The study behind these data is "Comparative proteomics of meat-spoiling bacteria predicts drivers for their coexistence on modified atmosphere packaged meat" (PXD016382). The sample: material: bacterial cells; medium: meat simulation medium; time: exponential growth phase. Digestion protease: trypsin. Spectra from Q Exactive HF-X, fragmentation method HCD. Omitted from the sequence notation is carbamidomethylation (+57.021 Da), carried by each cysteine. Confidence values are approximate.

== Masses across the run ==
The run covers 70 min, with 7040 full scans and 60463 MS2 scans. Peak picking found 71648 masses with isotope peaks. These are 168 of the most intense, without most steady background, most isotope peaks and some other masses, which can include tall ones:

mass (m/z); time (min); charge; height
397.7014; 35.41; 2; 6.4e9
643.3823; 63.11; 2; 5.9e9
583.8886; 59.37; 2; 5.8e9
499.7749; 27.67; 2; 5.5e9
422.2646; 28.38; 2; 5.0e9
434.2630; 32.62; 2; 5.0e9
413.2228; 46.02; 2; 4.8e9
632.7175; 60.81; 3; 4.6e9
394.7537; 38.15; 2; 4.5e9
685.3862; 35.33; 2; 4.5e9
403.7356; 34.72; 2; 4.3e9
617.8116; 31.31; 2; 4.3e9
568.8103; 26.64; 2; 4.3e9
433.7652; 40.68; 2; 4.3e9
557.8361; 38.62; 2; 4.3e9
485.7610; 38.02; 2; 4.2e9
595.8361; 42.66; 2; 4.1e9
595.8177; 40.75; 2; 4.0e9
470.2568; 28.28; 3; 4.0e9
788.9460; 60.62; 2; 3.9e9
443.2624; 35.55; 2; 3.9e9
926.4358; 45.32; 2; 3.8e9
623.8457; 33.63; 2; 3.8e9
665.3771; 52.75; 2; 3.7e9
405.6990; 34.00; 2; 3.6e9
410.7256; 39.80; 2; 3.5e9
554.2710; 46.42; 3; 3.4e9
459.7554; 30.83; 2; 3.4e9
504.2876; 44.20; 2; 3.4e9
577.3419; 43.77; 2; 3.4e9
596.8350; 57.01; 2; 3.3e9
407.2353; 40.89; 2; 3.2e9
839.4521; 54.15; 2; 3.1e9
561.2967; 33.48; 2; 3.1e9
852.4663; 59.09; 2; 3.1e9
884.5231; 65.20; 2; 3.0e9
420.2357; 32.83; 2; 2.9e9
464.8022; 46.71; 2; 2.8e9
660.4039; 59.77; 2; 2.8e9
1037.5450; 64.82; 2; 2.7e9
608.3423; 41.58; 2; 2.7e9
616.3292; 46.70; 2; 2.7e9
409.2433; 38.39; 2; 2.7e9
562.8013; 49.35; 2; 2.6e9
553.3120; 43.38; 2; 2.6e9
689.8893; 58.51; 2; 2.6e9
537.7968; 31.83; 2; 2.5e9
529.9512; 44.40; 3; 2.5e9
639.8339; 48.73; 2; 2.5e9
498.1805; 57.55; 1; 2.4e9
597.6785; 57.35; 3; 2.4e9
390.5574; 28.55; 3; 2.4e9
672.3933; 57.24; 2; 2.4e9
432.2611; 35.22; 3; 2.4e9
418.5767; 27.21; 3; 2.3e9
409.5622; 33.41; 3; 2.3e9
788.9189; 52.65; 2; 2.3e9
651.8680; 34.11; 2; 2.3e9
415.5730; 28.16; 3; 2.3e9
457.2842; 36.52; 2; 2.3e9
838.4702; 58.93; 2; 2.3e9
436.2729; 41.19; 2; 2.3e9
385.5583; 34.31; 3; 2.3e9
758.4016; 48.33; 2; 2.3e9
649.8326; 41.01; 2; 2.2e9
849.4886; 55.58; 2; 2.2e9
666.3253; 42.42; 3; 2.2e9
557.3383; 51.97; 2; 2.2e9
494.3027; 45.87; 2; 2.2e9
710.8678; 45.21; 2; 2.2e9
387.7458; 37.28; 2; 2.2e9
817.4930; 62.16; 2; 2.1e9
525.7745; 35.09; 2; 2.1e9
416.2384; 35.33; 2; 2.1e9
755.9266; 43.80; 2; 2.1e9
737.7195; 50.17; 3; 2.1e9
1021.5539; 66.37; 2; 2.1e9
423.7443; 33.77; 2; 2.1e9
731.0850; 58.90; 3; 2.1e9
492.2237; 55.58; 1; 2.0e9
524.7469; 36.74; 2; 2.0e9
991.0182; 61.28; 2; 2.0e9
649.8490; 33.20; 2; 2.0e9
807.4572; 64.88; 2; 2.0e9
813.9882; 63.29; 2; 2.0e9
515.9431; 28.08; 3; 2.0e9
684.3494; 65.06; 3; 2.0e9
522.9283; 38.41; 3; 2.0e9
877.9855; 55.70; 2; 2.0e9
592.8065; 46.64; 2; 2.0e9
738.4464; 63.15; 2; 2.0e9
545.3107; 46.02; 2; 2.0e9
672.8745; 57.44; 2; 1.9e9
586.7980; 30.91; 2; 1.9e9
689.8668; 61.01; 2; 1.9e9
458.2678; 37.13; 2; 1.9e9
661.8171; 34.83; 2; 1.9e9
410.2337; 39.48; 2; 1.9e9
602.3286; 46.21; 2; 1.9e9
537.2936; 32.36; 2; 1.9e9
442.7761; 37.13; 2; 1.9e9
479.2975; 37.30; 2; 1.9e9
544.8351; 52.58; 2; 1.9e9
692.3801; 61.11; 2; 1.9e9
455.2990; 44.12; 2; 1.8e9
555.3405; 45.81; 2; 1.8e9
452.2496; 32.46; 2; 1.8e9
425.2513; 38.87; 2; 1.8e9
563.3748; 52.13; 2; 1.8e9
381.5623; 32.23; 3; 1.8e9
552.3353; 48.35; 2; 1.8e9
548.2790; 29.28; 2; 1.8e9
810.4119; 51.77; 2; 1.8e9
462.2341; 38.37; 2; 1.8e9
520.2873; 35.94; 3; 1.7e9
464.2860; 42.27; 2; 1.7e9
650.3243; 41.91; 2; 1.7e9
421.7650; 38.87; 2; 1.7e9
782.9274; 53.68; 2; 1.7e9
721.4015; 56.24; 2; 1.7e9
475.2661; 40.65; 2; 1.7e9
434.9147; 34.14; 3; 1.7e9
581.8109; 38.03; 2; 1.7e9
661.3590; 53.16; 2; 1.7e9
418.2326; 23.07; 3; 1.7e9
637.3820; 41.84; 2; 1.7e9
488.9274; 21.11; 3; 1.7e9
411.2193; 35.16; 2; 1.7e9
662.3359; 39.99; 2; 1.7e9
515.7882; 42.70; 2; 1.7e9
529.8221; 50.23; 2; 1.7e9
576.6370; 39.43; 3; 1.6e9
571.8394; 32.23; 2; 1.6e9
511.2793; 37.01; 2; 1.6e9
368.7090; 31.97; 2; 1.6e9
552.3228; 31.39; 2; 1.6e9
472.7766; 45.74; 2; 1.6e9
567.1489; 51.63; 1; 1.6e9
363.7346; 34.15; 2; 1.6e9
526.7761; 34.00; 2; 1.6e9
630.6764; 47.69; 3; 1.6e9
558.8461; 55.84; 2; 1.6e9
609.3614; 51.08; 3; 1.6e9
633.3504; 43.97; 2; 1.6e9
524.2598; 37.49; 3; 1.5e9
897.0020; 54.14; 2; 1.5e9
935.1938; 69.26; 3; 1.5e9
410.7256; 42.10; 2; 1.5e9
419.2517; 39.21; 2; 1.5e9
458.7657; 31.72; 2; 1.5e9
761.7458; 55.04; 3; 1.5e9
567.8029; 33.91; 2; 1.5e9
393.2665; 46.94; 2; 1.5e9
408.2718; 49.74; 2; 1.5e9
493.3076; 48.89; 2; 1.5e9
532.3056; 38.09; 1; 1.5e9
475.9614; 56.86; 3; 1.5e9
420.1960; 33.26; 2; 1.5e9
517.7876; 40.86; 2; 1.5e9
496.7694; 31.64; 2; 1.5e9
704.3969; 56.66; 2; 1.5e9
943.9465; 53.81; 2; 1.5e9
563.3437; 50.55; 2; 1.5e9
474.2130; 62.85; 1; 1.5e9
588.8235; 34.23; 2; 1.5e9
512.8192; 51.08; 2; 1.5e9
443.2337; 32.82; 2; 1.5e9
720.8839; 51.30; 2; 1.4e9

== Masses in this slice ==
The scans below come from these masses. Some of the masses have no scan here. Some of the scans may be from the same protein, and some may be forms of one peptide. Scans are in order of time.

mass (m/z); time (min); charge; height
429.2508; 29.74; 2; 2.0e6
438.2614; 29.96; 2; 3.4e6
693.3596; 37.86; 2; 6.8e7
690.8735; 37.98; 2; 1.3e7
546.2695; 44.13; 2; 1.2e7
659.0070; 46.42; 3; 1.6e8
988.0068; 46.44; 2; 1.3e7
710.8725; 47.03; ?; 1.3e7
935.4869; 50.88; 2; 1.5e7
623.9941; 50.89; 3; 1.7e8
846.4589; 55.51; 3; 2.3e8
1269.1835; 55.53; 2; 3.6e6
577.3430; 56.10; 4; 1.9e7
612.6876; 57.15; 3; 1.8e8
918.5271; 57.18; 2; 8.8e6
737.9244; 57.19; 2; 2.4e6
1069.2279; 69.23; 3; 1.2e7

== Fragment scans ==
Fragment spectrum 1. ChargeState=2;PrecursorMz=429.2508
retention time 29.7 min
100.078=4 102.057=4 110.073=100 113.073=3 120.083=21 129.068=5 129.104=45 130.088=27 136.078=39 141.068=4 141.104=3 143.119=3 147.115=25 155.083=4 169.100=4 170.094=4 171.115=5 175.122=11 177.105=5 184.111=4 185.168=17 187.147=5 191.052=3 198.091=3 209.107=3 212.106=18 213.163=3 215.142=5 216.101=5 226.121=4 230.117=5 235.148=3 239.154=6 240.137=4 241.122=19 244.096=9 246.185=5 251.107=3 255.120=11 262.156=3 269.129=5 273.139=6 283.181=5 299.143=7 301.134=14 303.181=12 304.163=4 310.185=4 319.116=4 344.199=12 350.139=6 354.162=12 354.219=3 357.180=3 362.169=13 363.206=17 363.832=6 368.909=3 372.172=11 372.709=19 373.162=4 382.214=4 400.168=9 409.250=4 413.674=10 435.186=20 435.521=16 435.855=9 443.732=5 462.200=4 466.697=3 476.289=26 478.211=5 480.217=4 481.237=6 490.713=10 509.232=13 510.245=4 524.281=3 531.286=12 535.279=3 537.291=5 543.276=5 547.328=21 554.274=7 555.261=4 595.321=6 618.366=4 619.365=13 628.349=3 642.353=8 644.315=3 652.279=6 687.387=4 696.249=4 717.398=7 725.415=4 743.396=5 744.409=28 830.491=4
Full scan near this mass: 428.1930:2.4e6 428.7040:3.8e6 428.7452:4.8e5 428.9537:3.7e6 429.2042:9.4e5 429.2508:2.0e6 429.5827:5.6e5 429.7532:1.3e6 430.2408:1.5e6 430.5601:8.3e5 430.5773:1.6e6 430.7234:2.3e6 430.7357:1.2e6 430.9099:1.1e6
Ions assigned:
y1 +R 175.122
y2 +S 262.156
y3 +T 363.206
y4 +I 476.289
y5 +A 547.328
y6 +A 618.366
y7 +S[Dehydrated] 687.387
y7²⁺ 344.199
y8 +G 744.409
y8²⁺ 372.709
b2 +IG 171.115
b3 +S[Dehydrated] 240.137
b5 +AA 382.214
a2 143.119
a5 354.219
Hits:
#1 IGS[Dehydrated]AAITSR | 90%
Protein: Serine hydroxymethyltransferase (glyA, A0A1D2KDI9)

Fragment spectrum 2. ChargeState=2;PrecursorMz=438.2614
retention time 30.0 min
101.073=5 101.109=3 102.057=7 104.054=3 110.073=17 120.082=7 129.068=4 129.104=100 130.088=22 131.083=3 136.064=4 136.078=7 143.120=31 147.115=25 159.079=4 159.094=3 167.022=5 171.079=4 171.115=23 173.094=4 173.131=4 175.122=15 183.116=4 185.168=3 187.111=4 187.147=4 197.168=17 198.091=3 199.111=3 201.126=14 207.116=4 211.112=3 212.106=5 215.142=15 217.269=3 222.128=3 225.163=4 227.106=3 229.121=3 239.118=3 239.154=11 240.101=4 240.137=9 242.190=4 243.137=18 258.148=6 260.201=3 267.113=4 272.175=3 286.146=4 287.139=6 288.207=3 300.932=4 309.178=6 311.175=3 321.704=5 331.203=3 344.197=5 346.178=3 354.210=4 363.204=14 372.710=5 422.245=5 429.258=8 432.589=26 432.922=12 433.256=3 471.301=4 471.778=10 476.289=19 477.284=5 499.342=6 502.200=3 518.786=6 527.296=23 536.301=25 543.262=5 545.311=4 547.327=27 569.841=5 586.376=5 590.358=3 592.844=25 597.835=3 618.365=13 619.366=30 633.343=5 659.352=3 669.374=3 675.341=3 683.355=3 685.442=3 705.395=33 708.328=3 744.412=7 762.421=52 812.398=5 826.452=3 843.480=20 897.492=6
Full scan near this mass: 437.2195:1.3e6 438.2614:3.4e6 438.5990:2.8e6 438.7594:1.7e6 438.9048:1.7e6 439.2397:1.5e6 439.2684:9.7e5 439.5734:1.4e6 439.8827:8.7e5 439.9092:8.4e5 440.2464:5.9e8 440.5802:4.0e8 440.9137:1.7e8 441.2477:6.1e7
Compared with scan 1, the neutral mass is about 18.02 Da heavier. Shared peaks include scan 1's b2, y1, y3, y4, y5 and y6. Moved by the same mass: that scan's y7 to 705.395, y8 to 762.421.
Ions assigned:
y1 +R 175.122
y3 +TS 363.204
y4 +I 476.289
y5 +A 547.327
y6 +A 618.365
y7 +S 705.395
y8 +G 762.421
b2 +IG 171.115
b3 +S 258.148
y3-NH3 346.178
y7-H2O²⁺ 344.197
y8-H2O 744.412
y8-H2O²⁺ 372.710
b3-H2O 240.137
b4-H2O 311.175
a2 143.120
internal GSAA 287.139
Hits:
#1 IGSAAITSR | 90%
Protein: Serine hydroxymethyltransferase (glyA, A0A1D2KDI9)

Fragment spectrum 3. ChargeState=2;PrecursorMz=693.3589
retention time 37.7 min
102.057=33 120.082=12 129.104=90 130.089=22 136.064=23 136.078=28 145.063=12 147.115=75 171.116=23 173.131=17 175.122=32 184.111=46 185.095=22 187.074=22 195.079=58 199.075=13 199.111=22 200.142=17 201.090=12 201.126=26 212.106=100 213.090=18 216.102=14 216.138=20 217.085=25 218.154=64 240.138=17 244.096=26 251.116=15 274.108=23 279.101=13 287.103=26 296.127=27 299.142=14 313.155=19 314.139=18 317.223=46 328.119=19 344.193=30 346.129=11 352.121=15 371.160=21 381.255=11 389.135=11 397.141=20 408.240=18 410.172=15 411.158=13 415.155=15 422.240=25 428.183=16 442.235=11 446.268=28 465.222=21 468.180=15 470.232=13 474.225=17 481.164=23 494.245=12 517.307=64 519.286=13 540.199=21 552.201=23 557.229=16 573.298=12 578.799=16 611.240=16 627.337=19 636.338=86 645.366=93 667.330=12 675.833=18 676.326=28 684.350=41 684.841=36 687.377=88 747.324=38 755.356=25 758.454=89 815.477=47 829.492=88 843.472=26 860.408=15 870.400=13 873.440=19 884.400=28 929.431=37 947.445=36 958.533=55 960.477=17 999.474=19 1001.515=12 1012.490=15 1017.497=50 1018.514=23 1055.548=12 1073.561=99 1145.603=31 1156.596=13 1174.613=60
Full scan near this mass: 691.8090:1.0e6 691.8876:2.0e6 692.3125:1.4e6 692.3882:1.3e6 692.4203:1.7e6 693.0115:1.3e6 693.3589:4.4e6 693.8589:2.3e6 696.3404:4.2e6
Ions assigned:
y1 +K 147.115
y2 +A 218.154
y3 +V 317.223
y4 +E 446.268
y5 +A 517.307
y6 +Q 645.366
y7 +I 758.454
y8 +A 829.492
y9 +E 958.533
y10 +D 1073.561
y11 +T 1174.613
y12²⁺ +P 636.338
b2 +NP 212.106
b3 +T 313.155
b4 +D 428.183
b5 +E 557.229
y1-H2O 129.104
y1-NH3 130.089
y2-H2O 200.142
y2-NH3 201.126
y10-H2O 1055.548
y11-H2O 1156.596
y11-H2O²⁺ 578.799
y12-H2O²⁺ 627.337
b2-NH3 195.079
b3-NH3 296.127
b4-H2O 410.172
b4-NH3 411.158
b5-NH3 540.199
b6-NH3 611.240
a2 184.111
parent-H2O²⁺ 684.350
parent-NH3²⁺ 684.841
internal VA 171.116
internal TD-H2O 199.075
internal PT 199.111
internal EA 201.090
internal TD 217.085
internal PTD 314.139
internal TDE-H2O 328.119
internal TDE 346.129
internal EAIQ 442.235
immonium E 102.057
Hits:
#1 NPTDEAIQAEVAK | 99%
Protein: Serine hydroxymethyltransferase (glyA, A0A1D2KDI9)

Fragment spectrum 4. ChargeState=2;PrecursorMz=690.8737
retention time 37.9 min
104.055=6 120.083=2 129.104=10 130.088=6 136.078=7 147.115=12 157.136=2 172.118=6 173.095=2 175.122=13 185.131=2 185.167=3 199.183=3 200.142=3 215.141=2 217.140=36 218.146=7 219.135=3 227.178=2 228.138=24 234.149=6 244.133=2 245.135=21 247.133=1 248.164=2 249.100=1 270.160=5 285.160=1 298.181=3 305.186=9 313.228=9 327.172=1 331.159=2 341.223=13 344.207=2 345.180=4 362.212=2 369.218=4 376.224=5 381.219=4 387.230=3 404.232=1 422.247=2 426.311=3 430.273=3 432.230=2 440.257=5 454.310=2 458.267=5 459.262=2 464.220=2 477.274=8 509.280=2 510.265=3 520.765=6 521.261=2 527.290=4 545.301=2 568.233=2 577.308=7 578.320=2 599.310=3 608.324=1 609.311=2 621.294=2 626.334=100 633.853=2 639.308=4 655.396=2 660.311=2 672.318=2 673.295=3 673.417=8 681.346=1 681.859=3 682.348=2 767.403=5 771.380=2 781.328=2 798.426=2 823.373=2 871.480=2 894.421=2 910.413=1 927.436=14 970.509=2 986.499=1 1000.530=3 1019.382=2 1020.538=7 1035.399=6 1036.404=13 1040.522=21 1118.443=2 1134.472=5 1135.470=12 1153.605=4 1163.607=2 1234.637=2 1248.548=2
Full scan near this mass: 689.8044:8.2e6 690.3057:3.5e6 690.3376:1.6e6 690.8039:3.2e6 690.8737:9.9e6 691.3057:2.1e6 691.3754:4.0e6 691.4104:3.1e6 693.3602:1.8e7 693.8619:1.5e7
Ions assigned:
y1 +K 147.115
y3 +YA 381.219
y4 +E 510.265
y5 +E 639.308
y6 +K 767.403
y7 +C 927.436
y7²⁺ 464.220
y8 +L 1040.522
y8²⁺ 520.765
y9 +I 1153.605
y9²⁺ 577.308
y10²⁺ +L 633.853
b3 +GGL 228.138
b4 +I 341.223
b5 +L 454.310
b8 +CKE 871.480
b9 +E 1000.530
b11 +YA 1234.637
y1-H2O 129.104
y1-NH3 130.088
y5-H2O 621.294
y7-NH3 910.413
b11-NH3²⁺ 609.311
a3 200.142
a4 313.228
a5 426.311
immonium Y 136.078
Hits:
#1 GGLILCKEEYAK | 99%
Protein: Serine hydroxymethyltransferase (glyA, A0A1D2KDI9)

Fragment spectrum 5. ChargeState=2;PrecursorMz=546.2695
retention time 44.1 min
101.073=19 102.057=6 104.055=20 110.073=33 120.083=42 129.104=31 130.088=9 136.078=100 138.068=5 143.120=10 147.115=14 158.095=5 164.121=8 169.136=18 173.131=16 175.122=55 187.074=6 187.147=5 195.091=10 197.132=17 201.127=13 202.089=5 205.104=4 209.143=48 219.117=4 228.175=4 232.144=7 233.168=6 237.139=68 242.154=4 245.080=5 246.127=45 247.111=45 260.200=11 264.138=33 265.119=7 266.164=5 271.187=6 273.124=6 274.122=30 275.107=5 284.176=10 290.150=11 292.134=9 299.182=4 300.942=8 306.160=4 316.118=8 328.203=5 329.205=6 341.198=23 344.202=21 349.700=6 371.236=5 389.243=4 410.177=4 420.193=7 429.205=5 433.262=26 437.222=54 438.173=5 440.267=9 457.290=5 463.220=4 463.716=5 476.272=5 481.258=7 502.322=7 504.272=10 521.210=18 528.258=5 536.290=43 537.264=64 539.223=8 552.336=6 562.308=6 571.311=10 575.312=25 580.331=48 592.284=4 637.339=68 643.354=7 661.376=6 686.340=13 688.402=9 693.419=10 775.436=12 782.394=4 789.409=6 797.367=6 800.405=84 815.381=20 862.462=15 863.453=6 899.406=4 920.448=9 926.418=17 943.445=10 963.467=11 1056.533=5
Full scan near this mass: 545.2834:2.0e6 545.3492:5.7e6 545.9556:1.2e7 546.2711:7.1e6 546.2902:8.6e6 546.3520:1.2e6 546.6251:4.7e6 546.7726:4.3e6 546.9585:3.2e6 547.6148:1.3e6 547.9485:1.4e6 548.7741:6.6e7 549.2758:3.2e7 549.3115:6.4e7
Ions assigned:
y1 +R 175.122
y2 +D 290.150
y3 +F 437.222
y4 +V 536.290
y5 +T 637.339
y6 +Y 800.405
y7 +Y 963.467
b2 +QY 292.134
y1-NH3 158.095
y2-NH3 273.124
y3-NH3 420.193
y6-H2O 782.394
b2-H2O 274.122
b2-NH3 275.107
b3-NH3 438.173
b4-NH3 539.223
b7-H2O 899.406
a1 101.073
a2 264.138
parent-H2O²⁺ 537.264
internal TV-CO 173.131
internal TV 201.127
immonium F 120.083
immonium Y 136.078
Hits:
#1 QYYTVFDR | 99%
Protein: Pepsin A (PGA, P00791, Sus scrofa), a common contaminant
Likely interfering peptide: HVPVFIQEDMVGHK, 3+, precursor 545.96. Ions: y1 147.115, b2 237.139, y2 284.176, y3 341.198, b4 433.262, y4 440.267, y5 571.311, b5 580.331, y6 686.340, b6 693.419, y7 815.381, y8 943.445, y9 1056.533

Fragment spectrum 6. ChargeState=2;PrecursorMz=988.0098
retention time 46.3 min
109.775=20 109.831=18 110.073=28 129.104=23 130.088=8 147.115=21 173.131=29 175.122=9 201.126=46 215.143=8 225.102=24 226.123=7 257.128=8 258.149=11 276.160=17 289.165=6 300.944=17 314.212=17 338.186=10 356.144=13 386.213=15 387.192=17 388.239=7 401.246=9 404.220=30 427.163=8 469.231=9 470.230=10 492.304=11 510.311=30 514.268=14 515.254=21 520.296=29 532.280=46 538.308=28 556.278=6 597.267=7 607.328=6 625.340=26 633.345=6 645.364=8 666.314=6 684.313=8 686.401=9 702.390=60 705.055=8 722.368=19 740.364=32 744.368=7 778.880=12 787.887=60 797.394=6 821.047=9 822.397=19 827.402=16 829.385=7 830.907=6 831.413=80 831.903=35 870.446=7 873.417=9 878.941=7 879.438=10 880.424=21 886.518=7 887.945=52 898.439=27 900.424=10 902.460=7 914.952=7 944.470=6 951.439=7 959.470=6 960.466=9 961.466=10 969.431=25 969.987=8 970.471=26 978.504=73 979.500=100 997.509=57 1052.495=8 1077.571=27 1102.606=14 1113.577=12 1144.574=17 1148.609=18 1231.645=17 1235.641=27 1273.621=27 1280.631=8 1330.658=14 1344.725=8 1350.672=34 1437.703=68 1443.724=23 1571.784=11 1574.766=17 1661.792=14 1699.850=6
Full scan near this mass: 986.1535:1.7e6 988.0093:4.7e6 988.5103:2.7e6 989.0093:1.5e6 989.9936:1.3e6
Ions assigned:
y1 +K 147.115
y2 +E 276.160
y3 +Q 404.220
y4 +Q 532.280
y5 +I 645.364
y6 +G 702.390
y8 +FE 978.504
y9 +V 1077.571
y10 +A 1148.609
y11 +S 1235.641
y12 +D 1350.672
y13 +S 1437.703
y14 +H 1574.766
y14²⁺ 787.887
y15 +S 1661.792
y16²⁺ +L 887.945
b2 +SI 201.126
b3 +L 314.212
b4 +S 401.246
b5 +H 538.308
b6 +S 625.340
b7 +D 740.364
b8 +S 827.402
b9 +A 898.439
b10 +V 997.509
b11 +F 1144.574
b12 +E 1273.621
b14 +GI 1443.724
b14²⁺ 722.368
b15 +Q 1571.784
b16 +Q 1699.850
b17²⁺ +E 914.952
y1-H2O 129.104
y1-NH3 130.088
y2-H2O 258.149
y3-NH3 387.192
y4-H2O 514.268
y4-NH3 515.254
y8-NH3 961.466
y14-H2O²⁺ 778.880
y15-H2O²⁺ 822.397
y16-H2O²⁺ 878.941
y16-NH3²⁺ 879.438
b5-H2O 520.296
b6-H2O 607.328
b9-H2O 880.424
b10-H2O 979.500
a2 173.131
a5 510.311
a9 870.446
internal SH 225.102
internal QQ 257.128
internal LSH 338.186
internal SHSD 427.163
immonium H 110.073
Hits:
#1 SILSHSDSAVFEGIQQEK | 99%
Protein: Serine hydroxymethyltransferase (glyA, A0A1D2KDI9)

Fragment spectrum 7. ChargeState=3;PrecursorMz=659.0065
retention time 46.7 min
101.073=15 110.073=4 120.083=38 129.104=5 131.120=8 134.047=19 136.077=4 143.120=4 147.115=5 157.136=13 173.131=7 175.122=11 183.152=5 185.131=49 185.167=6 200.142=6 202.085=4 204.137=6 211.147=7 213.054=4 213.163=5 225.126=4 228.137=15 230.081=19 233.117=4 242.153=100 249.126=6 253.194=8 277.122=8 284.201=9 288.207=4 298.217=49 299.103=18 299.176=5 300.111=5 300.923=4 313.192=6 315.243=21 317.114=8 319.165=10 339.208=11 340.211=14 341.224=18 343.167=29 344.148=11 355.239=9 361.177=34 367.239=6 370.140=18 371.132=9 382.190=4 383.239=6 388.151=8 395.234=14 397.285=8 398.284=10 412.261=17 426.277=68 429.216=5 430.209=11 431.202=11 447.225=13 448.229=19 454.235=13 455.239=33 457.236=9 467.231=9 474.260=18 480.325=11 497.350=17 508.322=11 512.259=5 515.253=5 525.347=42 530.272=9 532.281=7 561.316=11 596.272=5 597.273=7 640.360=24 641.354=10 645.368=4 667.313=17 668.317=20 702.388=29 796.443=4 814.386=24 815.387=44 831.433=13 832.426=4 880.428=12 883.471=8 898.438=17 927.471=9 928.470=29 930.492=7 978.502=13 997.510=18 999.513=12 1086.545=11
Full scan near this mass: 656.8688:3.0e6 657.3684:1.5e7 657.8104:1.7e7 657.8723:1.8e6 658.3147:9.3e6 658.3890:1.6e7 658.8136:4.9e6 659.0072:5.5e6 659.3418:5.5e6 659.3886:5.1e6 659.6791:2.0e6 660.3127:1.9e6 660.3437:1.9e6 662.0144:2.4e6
The same neutral mass as scan 6, at another charge and at about the same time. The peaks in common include that scan's b9, b10, y1, y4, y5, y6 and y8.
Ions assigned:
y1 +K 147.115
y4 +QQE 532.281
y5 +I 645.368
y6 +G 702.388
y7 +E 831.433
y8 +F 978.502
b9 898.438
b10 +V 997.510
y1-H2O 129.104
y4-NH3 515.253
b4-H2O 383.239
b9-H2O 880.428
a2 173.131
immonium Q 101.073
immonium H 110.073
immonium F 120.083
Hits:
#1 SILSHSDSAVFEGIQQEK | 90%
Protein: Serine hydroxymethyltransferase (glyA, A0A1D2KDI9)
Likely interfering peptide: DNSALFAEYER, 2+, precursor 657.81. Ions: y1 175.122, b2 230.081, b3 317.114, b4 388.151, y3 467.231, y4 596.272, y5 667.313, y6 814.386, y7 927.471

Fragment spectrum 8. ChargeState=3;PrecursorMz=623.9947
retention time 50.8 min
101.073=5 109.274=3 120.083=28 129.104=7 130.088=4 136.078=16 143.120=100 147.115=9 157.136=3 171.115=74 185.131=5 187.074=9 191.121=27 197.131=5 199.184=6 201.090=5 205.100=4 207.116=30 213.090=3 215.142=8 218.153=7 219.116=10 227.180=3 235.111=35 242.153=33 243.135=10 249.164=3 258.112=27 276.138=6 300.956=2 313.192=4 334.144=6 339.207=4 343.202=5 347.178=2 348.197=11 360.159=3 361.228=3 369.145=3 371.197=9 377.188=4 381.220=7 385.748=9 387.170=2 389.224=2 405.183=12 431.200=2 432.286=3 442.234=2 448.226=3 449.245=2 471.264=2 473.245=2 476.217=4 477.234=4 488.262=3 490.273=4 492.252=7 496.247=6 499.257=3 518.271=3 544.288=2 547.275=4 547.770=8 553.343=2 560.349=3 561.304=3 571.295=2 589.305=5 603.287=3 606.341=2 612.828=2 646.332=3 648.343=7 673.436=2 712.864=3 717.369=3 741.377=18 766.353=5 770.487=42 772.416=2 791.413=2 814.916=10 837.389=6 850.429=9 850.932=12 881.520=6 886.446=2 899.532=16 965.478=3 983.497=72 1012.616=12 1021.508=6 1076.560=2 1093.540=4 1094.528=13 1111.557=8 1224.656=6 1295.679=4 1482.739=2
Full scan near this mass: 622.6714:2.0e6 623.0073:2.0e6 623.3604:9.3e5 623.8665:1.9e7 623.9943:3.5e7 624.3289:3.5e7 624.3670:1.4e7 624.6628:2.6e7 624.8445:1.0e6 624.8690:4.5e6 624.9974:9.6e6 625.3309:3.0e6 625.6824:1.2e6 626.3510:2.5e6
Ions assigned:
y1 +K 147.115
y2 +A 218.153
y3 +Y 381.220
y4 +D 496.247
y7 +DFK 886.446
y8 +P 983.497
y8²⁺ 492.252
y9 +Q 1111.557
y10²⁺ +L 612.828
y11 +A 1295.679
y11²⁺ 648.343
y12²⁺ +E 712.864
y13²⁺ +G 741.377
y14²⁺ +F 814.916
y15²⁺ +A 850.429
b2 +AV 171.115
b3 +A 242.153
b4 +F 389.224
b7 +GEA 646.332
y1-H2O 129.104
y1-NH3 130.088
y8-H2O 965.478
y9-H2O 1093.540
y9-NH3 1094.528
y9-H2O²⁺ 547.275
y9-NH3²⁺ 547.770
a2 143.120
a4 361.228
internal AL-CO 157.136
internal AL 185.131
internal GE 187.074
internal AF-CO 191.121
internal EA 201.090
internal FG 205.100
internal PD 213.090
internal AF 219.116
internal GEA 258.112
internal AFG 276.138
internal ALQ 313.192
internal FGE 334.144
internal LQP 339.207
internal PDF 360.159
internal GEAL 371.197
internal AFGE 405.183
internal EALQ 442.234
internal PDFKD 603.287
internal PDFKDY 766.353
immonium Q 101.073
immonium F 120.083
immonium Y 136.078
y15²⁺ M+1 850.932
Hits:
#1 AVAFGEALQPDFKDYAK | 99%
Protein: Serine hydroxymethyltransferase (glyA, A0A1D2KDI9)
Likely interfering peptide: AYIEPLQTLAK, 2+, precursor 623.87. Ions: b2 235.111, b3 348.197, y4 432.286, y5 560.349, y6 673.436, y7 770.487, y8 899.532, y9 1012.616

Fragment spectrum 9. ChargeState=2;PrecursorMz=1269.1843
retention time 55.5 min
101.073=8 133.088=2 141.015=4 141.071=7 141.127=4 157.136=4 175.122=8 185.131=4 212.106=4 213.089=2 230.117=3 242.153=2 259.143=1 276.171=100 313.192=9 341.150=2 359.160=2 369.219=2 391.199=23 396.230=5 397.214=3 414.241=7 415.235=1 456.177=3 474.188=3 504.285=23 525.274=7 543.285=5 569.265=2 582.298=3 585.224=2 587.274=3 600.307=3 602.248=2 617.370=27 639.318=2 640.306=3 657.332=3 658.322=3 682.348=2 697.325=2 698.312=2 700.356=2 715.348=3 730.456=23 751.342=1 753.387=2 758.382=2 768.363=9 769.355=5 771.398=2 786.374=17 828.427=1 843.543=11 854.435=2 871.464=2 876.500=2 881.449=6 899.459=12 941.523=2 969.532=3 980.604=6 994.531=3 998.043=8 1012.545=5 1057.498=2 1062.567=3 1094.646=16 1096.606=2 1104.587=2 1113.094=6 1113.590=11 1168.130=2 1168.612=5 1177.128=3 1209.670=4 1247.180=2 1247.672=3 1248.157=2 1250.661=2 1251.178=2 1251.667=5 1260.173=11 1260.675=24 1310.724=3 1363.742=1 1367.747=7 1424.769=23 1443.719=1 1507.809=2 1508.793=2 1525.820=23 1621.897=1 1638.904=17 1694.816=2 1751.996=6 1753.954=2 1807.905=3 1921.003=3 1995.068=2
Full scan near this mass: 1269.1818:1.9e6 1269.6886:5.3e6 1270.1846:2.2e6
Ions assigned:
y1 +R 175.122
y2 +T 276.171
y3 +D 391.199
y4 +L 504.285
y5 +L 617.370
y6 +L 730.456
y7 +L 843.543
y8 +H 980.604
y9 +N 1094.646
y10 +D 1209.670
y11 +T 1310.724
y12 +G 1367.747
y13 +G 1424.769
y14 +T 1525.820
y15 +L 1638.904
y16 +I 1751.996
y16²⁺ 876.500
y18²⁺ +GE 969.532
y19 +G 1995.068
y19²⁺ 998.043
y20²⁺ +E 1062.567
y21²⁺ +T 1113.094
y22²⁺ +Q 1177.128
b2 +AL 185.131
b3 +Q 313.192
b4 +T 414.241
b5 +E 543.285
b6 +G 600.307
b7 +G 657.332
b8 +E 786.374
b9 +I 899.459
b10 +L 1012.545
b11 +T 1113.590
b15 1443.719
b17 +NH 1694.816
b18 +L 1807.905
b19 +L 1921.003
y2-NH3 259.143
y14-H2O 1507.809
y14-NH3 1508.793
y21-NH3²⁺ 1104.587
y22-NH3²⁺ 1168.612
b4-H2O 396.230
b4-NH3 397.214
b5-H2O 525.274
b6-H2O 582.298
b7-H2O 639.318
b7-NH3 640.306
b8-H2O 768.363
b8-NH3 769.355
b9-H2O 881.449
b10-H2O 994.531
a2 157.136
a8 758.382
a9 871.464
parent-H2O²⁺ 1260.173
parent-NH3²⁺ 1260.675
internal QT-H2O 212.106
internal QT 230.117
internal LQ 242.153
internal QTE-H2O 341.150
internal QTE 359.160
immonium Q 101.073
Hits:
#1 ALQTEGGEILTGGTDNHLLLLDTR | 99%
Protein: Serine hydroxymethyltransferase (glyA, A0A1D2KDI9)

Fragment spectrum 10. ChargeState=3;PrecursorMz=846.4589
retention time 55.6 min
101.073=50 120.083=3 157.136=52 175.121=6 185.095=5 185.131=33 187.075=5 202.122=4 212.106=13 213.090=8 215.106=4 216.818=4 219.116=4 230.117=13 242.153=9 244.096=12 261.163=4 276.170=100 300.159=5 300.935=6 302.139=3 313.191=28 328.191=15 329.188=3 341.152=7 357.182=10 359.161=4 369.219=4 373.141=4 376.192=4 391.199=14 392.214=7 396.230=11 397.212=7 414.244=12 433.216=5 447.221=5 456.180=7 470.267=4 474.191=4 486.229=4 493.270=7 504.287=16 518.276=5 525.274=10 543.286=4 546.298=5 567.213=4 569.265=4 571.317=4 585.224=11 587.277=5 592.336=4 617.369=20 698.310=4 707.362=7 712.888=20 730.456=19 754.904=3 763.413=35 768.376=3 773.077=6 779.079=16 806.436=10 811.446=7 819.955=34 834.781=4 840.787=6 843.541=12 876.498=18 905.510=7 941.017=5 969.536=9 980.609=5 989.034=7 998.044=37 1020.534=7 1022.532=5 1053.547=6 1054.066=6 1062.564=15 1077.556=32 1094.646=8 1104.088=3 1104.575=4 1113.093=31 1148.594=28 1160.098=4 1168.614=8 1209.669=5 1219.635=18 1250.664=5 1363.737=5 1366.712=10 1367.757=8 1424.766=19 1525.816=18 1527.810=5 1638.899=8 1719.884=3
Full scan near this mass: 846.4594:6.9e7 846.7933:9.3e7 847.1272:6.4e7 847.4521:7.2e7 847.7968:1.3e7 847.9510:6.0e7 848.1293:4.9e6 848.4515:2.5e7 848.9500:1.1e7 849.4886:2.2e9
The same neutral mass as scan 9, in a different charge state and at about the same time. Shared peaks include that scan's y13, y14, y15, y16²⁺, y18²⁺, y19²⁺, y20²⁺ and y21²⁺.
Ions assigned:
y1 +R 175.121
y2 +T 276.170
y3 +D 391.199
y4 +L 504.287
y5 +L 617.369
y6 +L 730.456
y7 +L 843.541
y8 +H 980.609
y9 +N 1094.646
y10 +D 1209.669
y12 +GT 1367.757
y13 +G 1424.766
y13²⁺ 712.888
y14 +T 1525.816
y14²⁺ 763.413
y15 +L 1638.899
y15²⁺ 819.955
y16²⁺ +I 876.498
y17²⁺ +E 941.017
y18²⁺ +G 969.536
y19²⁺ +G 998.044
y20²⁺ +E 1062.564
y21²⁺ +T 1113.093
b2 +AL 185.131
b3 +Q 313.191
b4 +T 414.244
b5 +E 543.286
y14-NH3²⁺ 754.904
y15-NH3²⁺ 811.446
y19-H2O²⁺ 989.034
y21-H2O²⁺ 1104.088
y21-NH3²⁺ 1104.575
y22-NH3²⁺ 1168.614
b4-H2O 396.230
b4-NH3 397.212
b5-H2O 525.274
a2 157.136
parent-NH3³⁺ 840.787
internal EG 187.075
internal QT-CO 202.122
internal QT-H2O 212.106
internal QT 230.117
internal LQ 242.153
internal EGG 244.096
internal GEI 300.159
internal LTGG 329.188
internal QTE-H2O 341.152
internal GGEI 357.182
internal QTE 359.161
internal EGGE 373.141
immonium Q 101.073
Hits:
#1 ALQTEGGEILTGGTDNHLLLLDTR | 99%
Protein: Serine hydroxymethyltransferase (glyA, A0A1D2KDI9)
Likely interfering peptide: VDIFAAGDVVDVTGTSK, 2+, precursor 847.45. Ions: b2 215.106, b3 328.191, y5 493.270, b5 546.298, y6 592.336, y7 707.362, y8 806.436, y9 905.510, y10 1020.534, y11 1077.556, y12 1148.594, y13 1219.635, y14 1366.712

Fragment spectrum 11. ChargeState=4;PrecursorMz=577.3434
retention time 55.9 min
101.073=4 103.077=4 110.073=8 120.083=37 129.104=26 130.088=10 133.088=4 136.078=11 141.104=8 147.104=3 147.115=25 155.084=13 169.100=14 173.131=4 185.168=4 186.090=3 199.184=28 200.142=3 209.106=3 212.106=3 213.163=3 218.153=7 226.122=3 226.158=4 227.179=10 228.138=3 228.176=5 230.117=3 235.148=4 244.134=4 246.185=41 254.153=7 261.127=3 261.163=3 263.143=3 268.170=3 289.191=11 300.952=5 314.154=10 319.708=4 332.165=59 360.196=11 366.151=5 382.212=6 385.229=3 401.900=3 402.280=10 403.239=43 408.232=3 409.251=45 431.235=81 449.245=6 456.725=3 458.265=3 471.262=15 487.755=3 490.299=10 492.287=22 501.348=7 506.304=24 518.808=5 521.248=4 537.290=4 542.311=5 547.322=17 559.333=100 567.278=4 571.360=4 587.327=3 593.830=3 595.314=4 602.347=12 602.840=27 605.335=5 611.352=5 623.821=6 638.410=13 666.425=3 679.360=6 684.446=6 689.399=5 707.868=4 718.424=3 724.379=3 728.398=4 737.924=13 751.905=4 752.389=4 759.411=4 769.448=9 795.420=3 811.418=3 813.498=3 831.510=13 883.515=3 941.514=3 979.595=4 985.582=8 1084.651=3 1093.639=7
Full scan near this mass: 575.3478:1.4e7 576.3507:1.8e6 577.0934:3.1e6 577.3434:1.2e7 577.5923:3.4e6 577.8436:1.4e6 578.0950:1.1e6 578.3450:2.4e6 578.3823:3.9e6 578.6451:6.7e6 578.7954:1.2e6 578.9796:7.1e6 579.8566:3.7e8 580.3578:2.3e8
Ions assigned:
y1 +K 147.115
y2 +A 218.153
y3 +A 289.191
y4 +I 402.280
y5 +V 501.348
y6 +H 638.410
y6²⁺ 319.708
y7 +M 769.448
y7²⁺ 385.229
y9 +PL 979.595
y9²⁺ 490.299
y10²⁺ +G 518.808
y11 +G 1093.639
y11²⁺ 547.322
y12²⁺ +Q 611.352
y14²⁺ +GV 689.399
y15²⁺ +P 737.924
y15³⁺ 492.287
b2 +II 227.179
b5 +DKT 571.360
b6 +L 684.446
b7 +F 831.510
b9 +PG 985.582
b10 +V 1084.651
b17³⁺ 602.347
y1-H2O 129.104
y1-NH3 130.088
y2-H2O 200.142
y12-NH3²⁺ 602.840
b6-H2O 666.425
b7-H2O 813.498
a2 199.184
internal GGP 212.106
internal PGV 254.153
internal GPL 268.170
internal PGVQ 382.212
internal IDKT 458.265
immonium Q 101.073
immonium H 110.073
immonium F 120.083
Hits:
#1 IIDKTLFPGVQGGPLMHVIAAK via the M+1 peak | 99%
Protein: Serine hydroxymethyltransferase (glyA, A0A1D2KDI9)

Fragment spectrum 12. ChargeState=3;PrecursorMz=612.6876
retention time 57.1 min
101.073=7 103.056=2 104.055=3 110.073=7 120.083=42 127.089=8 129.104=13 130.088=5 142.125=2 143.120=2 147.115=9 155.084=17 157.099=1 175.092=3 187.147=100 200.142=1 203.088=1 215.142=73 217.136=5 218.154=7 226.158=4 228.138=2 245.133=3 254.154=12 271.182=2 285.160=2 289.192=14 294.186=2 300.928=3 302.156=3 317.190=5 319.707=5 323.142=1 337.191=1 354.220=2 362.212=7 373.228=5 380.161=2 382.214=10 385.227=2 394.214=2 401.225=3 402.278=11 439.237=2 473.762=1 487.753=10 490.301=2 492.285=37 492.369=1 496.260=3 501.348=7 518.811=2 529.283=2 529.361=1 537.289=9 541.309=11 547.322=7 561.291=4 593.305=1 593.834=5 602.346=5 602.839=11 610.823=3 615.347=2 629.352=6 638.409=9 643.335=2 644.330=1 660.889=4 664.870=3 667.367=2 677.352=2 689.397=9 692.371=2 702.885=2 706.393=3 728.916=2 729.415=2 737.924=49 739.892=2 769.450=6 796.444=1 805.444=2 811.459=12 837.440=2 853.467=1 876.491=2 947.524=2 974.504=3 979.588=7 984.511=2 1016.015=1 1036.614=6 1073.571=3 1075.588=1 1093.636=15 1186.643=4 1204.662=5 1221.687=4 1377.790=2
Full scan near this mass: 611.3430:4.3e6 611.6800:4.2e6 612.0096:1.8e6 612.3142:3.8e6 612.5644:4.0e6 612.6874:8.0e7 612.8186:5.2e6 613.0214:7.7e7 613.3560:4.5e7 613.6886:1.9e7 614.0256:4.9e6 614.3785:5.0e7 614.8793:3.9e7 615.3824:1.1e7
Ions assigned:
y1 +K 147.115
y2 +A 218.154
y3 +A 289.192
y4 +I 402.278
y5 +V 501.348
y6 +H 638.409
y6²⁺ 319.707
y7 +M 769.450
y7²⁺ 385.227
y9 +PL 979.588
y9²⁺ 490.301
y10 +G 1036.614
y10²⁺ 518.811
y11 +G 1093.636
y11²⁺ 547.322
y12 +Q 1221.687
y13²⁺ +V 660.889
y14 +G 1377.790
y14²⁺ 689.397
y15²⁺ +P 737.924
y15³⁺ 492.285
y16²⁺ +F 811.459
y16³⁺ 541.309
b2 +TL 215.142
b3 +F 362.212
y1-H2O 129.104
y1-NH3 130.088
y2-H2O 200.142
y3-H2O 271.182
y12-NH3 1204.662
y12-NH3²⁺ 602.839
y15-NH3²⁺ 729.415
a2 187.147
internal PG-CO 127.089
internal PG 155.084
internal GV 157.099
internal FP-CO 217.136
internal VQ 228.138
internal FP 245.133
internal PGV 254.154
internal GVQ 285.160
internal FPG 302.156
internal PGVQ 382.214
internal FPGV 401.225
internal PGVQG 439.237
internal PGVQGG 496.260
immonium Q 101.073
immonium M 104.055
immonium H 110.073
immonium F 120.083
Hits:
#1 TLFPGVQGGPLMHVIAAK | 99%
Protein: Serine hydroxymethyltransferase (glyA, A0A1D2KDI9)

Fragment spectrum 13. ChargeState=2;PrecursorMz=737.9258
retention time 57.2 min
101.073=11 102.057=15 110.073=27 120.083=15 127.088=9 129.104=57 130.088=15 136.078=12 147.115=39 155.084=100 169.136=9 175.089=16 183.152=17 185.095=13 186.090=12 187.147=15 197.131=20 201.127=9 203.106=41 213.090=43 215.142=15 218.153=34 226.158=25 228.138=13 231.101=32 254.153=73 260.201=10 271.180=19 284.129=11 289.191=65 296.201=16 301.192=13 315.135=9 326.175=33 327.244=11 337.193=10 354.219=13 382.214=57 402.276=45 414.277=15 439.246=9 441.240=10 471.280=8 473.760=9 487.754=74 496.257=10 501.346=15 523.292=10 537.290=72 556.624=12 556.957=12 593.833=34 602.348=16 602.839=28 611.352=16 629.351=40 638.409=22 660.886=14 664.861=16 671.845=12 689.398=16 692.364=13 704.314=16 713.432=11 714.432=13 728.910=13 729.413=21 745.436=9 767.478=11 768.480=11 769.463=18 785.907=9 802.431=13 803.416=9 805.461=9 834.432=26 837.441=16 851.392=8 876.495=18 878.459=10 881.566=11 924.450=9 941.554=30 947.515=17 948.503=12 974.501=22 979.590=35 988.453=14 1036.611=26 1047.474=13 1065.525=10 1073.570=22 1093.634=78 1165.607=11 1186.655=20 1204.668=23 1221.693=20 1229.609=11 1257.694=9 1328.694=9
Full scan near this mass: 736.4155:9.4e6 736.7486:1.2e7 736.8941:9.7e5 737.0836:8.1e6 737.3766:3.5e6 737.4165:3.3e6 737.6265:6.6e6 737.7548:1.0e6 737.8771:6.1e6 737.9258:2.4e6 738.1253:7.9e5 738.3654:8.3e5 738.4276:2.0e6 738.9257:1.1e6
Relative to scan 12, the neutral mass is about 361.20 Da lighter. Shared peaks include that scan's y5, y6, y9, y10, y11, y12, y13²⁺ and y14²⁺.
Ions assigned:
y1 +K 147.115
y2 +A 218.153
y3 +A 289.191
y4 +I 402.276
y5 +V 501.346
y6 +H 638.409
y9 +PLM 979.590
y10 +G 1036.611
y11 +G 1093.634
y12 +Q 1221.693
y12²⁺ 611.352
y13²⁺ +V 660.886
y14²⁺ +G 689.398
b2 +PG 155.084
b3 +V 254.153
b4 +Q 382.214
b6 +GG 496.257
b9 +PLM 837.441
b10 +H 974.501
b10²⁺ 487.754
b11 +V 1073.570
b11²⁺ 537.290
b12 +I 1186.655
b12²⁺ 593.833
b13 +A 1257.694
b13²⁺ 629.351
y1-H2O 129.104
y1-NH3 130.088
y2-NH3 201.127
y3-H2O 271.180
y12-NH3 1204.668
y12-NH3²⁺ 602.839
a2 127.088
a3 226.158
a4 354.219
parent-NH3²⁺ 729.413
internal QG 186.090
internal VQ 228.138
immonium Q 101.073
immonium H 110.073
Hits:
#1 PGVQGGPLMHVIAAK | 99%
Protein: Serine hydroxymethyltransferase (glyA, A0A1D2KDI9)

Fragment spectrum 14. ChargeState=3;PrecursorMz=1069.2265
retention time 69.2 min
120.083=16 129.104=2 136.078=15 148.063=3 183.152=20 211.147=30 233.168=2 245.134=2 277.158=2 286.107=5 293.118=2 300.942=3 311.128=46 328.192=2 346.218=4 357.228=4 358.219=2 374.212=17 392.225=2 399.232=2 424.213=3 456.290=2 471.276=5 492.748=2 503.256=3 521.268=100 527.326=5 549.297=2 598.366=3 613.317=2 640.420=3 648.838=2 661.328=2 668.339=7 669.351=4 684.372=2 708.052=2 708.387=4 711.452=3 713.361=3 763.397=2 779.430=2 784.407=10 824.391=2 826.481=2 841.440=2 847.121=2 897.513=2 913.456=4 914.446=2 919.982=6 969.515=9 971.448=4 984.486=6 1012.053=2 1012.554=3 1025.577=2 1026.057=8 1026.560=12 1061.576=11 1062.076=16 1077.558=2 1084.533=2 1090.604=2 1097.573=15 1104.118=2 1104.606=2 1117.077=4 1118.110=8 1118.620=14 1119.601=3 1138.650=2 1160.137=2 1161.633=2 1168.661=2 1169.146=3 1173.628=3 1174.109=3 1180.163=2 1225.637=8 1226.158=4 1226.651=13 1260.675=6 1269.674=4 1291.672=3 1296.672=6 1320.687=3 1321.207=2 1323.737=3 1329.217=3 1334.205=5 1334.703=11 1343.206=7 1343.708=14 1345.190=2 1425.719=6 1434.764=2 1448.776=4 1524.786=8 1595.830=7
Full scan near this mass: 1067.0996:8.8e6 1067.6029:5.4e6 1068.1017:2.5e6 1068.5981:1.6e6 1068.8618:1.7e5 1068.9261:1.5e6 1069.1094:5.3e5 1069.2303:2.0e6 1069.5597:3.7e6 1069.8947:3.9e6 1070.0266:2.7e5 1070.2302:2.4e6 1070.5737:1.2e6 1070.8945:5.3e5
Ions assigned:
y1 +E 148.063
y2 +Y 311.128
y3 +L 424.213
y4 +P 521.268
y5 +F 668.339
y8 +TDS 971.448
y9 +L 1084.533
b3 +SLR 357.228
b4 +N 471.276
b7 +PTD 784.407
b8 +E 913.456
b9 +A 984.486
b9²⁺ 492.748
b10 +I 1097.573
b11 +Q 1225.637
b11²⁺ 613.317
b12 +A 1296.672
b12²⁺ 648.838
b13 +E 1425.719
b13²⁺ 713.361
b14 +V 1524.786
b15 +A 1595.830
b17²⁺ +KD 919.982
b18²⁺ +V 969.515
b19²⁺ +L 1026.057
b20²⁺ +A 1061.576
b21²⁺ +L 1118.110
b23²⁺ +TD 1226.158
b24²⁺ +S 1269.674
b25²⁺ +F 1343.206
y2-H2O 293.118
y4-H2O 503.256
b22-NH3²⁺ 1160.137
b24-H2O²⁺ 1260.675
b25-H2O²⁺ 1334.205
b25-NH3²⁺ 1334.703
internal PL-CO 183.152
internal PL 211.147
internal FP 245.134
internal LY 277.158
internal DVL 328.192
internal FPL 358.219
internal PLY 374.212
internal DVLA 399.232
internal KDVL 456.290
immonium F 120.083
immonium Y 136.078
b19²⁺ M+1 1026.560
b20²⁺ M+1 1062.076
b21²⁺ M+1 1118.620
b25²⁺ M+1 1343.708
Hits:
#1 SLRNPTDEAIQAEVAKDVLALTDSFPLYE | 99%
Protein: Serine hydroxymethyltransferase (glyA, A0A1D2KDI9)

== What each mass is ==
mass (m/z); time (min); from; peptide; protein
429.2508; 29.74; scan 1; IGS[Dehydrated]AAITSR; glyA
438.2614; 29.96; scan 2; IGSAAITSR; glyA
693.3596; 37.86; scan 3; NPTDEAIQAEVAK; glyA
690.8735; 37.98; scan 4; GGLILCKEEYAK; glyA
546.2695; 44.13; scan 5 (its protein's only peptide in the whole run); QYYTVFDR; PGA of Sus scrofa, a contaminant (rests on one peptide)
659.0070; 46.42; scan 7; SILSHSDSAVFEGIQQEK; glyA
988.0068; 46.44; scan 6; SILSHSDSAVFEGIQQEK; glyA
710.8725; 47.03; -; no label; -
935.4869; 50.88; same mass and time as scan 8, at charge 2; AVAFGEALQPDFKDYAK; glyA
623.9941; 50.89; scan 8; AVAFGEALQPDFKDYAK; glyA
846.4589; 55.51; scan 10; ALQTEGGEILTGGTDNHLLLLDTR; glyA
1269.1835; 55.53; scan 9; ALQTEGGEILTGGTDNHLLLLDTR; glyA
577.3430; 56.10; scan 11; IIDKTLFPGVQGGPLMHVIAAK via the M+1 peak; glyA
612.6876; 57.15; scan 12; TLFPGVQGGPLMHVIAAK; glyA
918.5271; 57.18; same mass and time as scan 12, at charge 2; TLFPGVQGGPLMHVIAAK; glyA
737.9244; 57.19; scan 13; PGVQGGPLMHVIAAK; glyA
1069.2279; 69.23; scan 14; SLRNPTDEAIQAEVAKDVLALTDSFPLYE; glyA

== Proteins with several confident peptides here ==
- Scans 1, 2, 3, 4, 6, 7, 8, 9, 10, 11, 12, 13 and 14: 10 peptides of Serine hydroxymethyltransferase (glyA, A0A1D2KDI9). These scans cover residues 2-19, 233-283, 295-318, 358-366 and 383-411 of its 411 residues.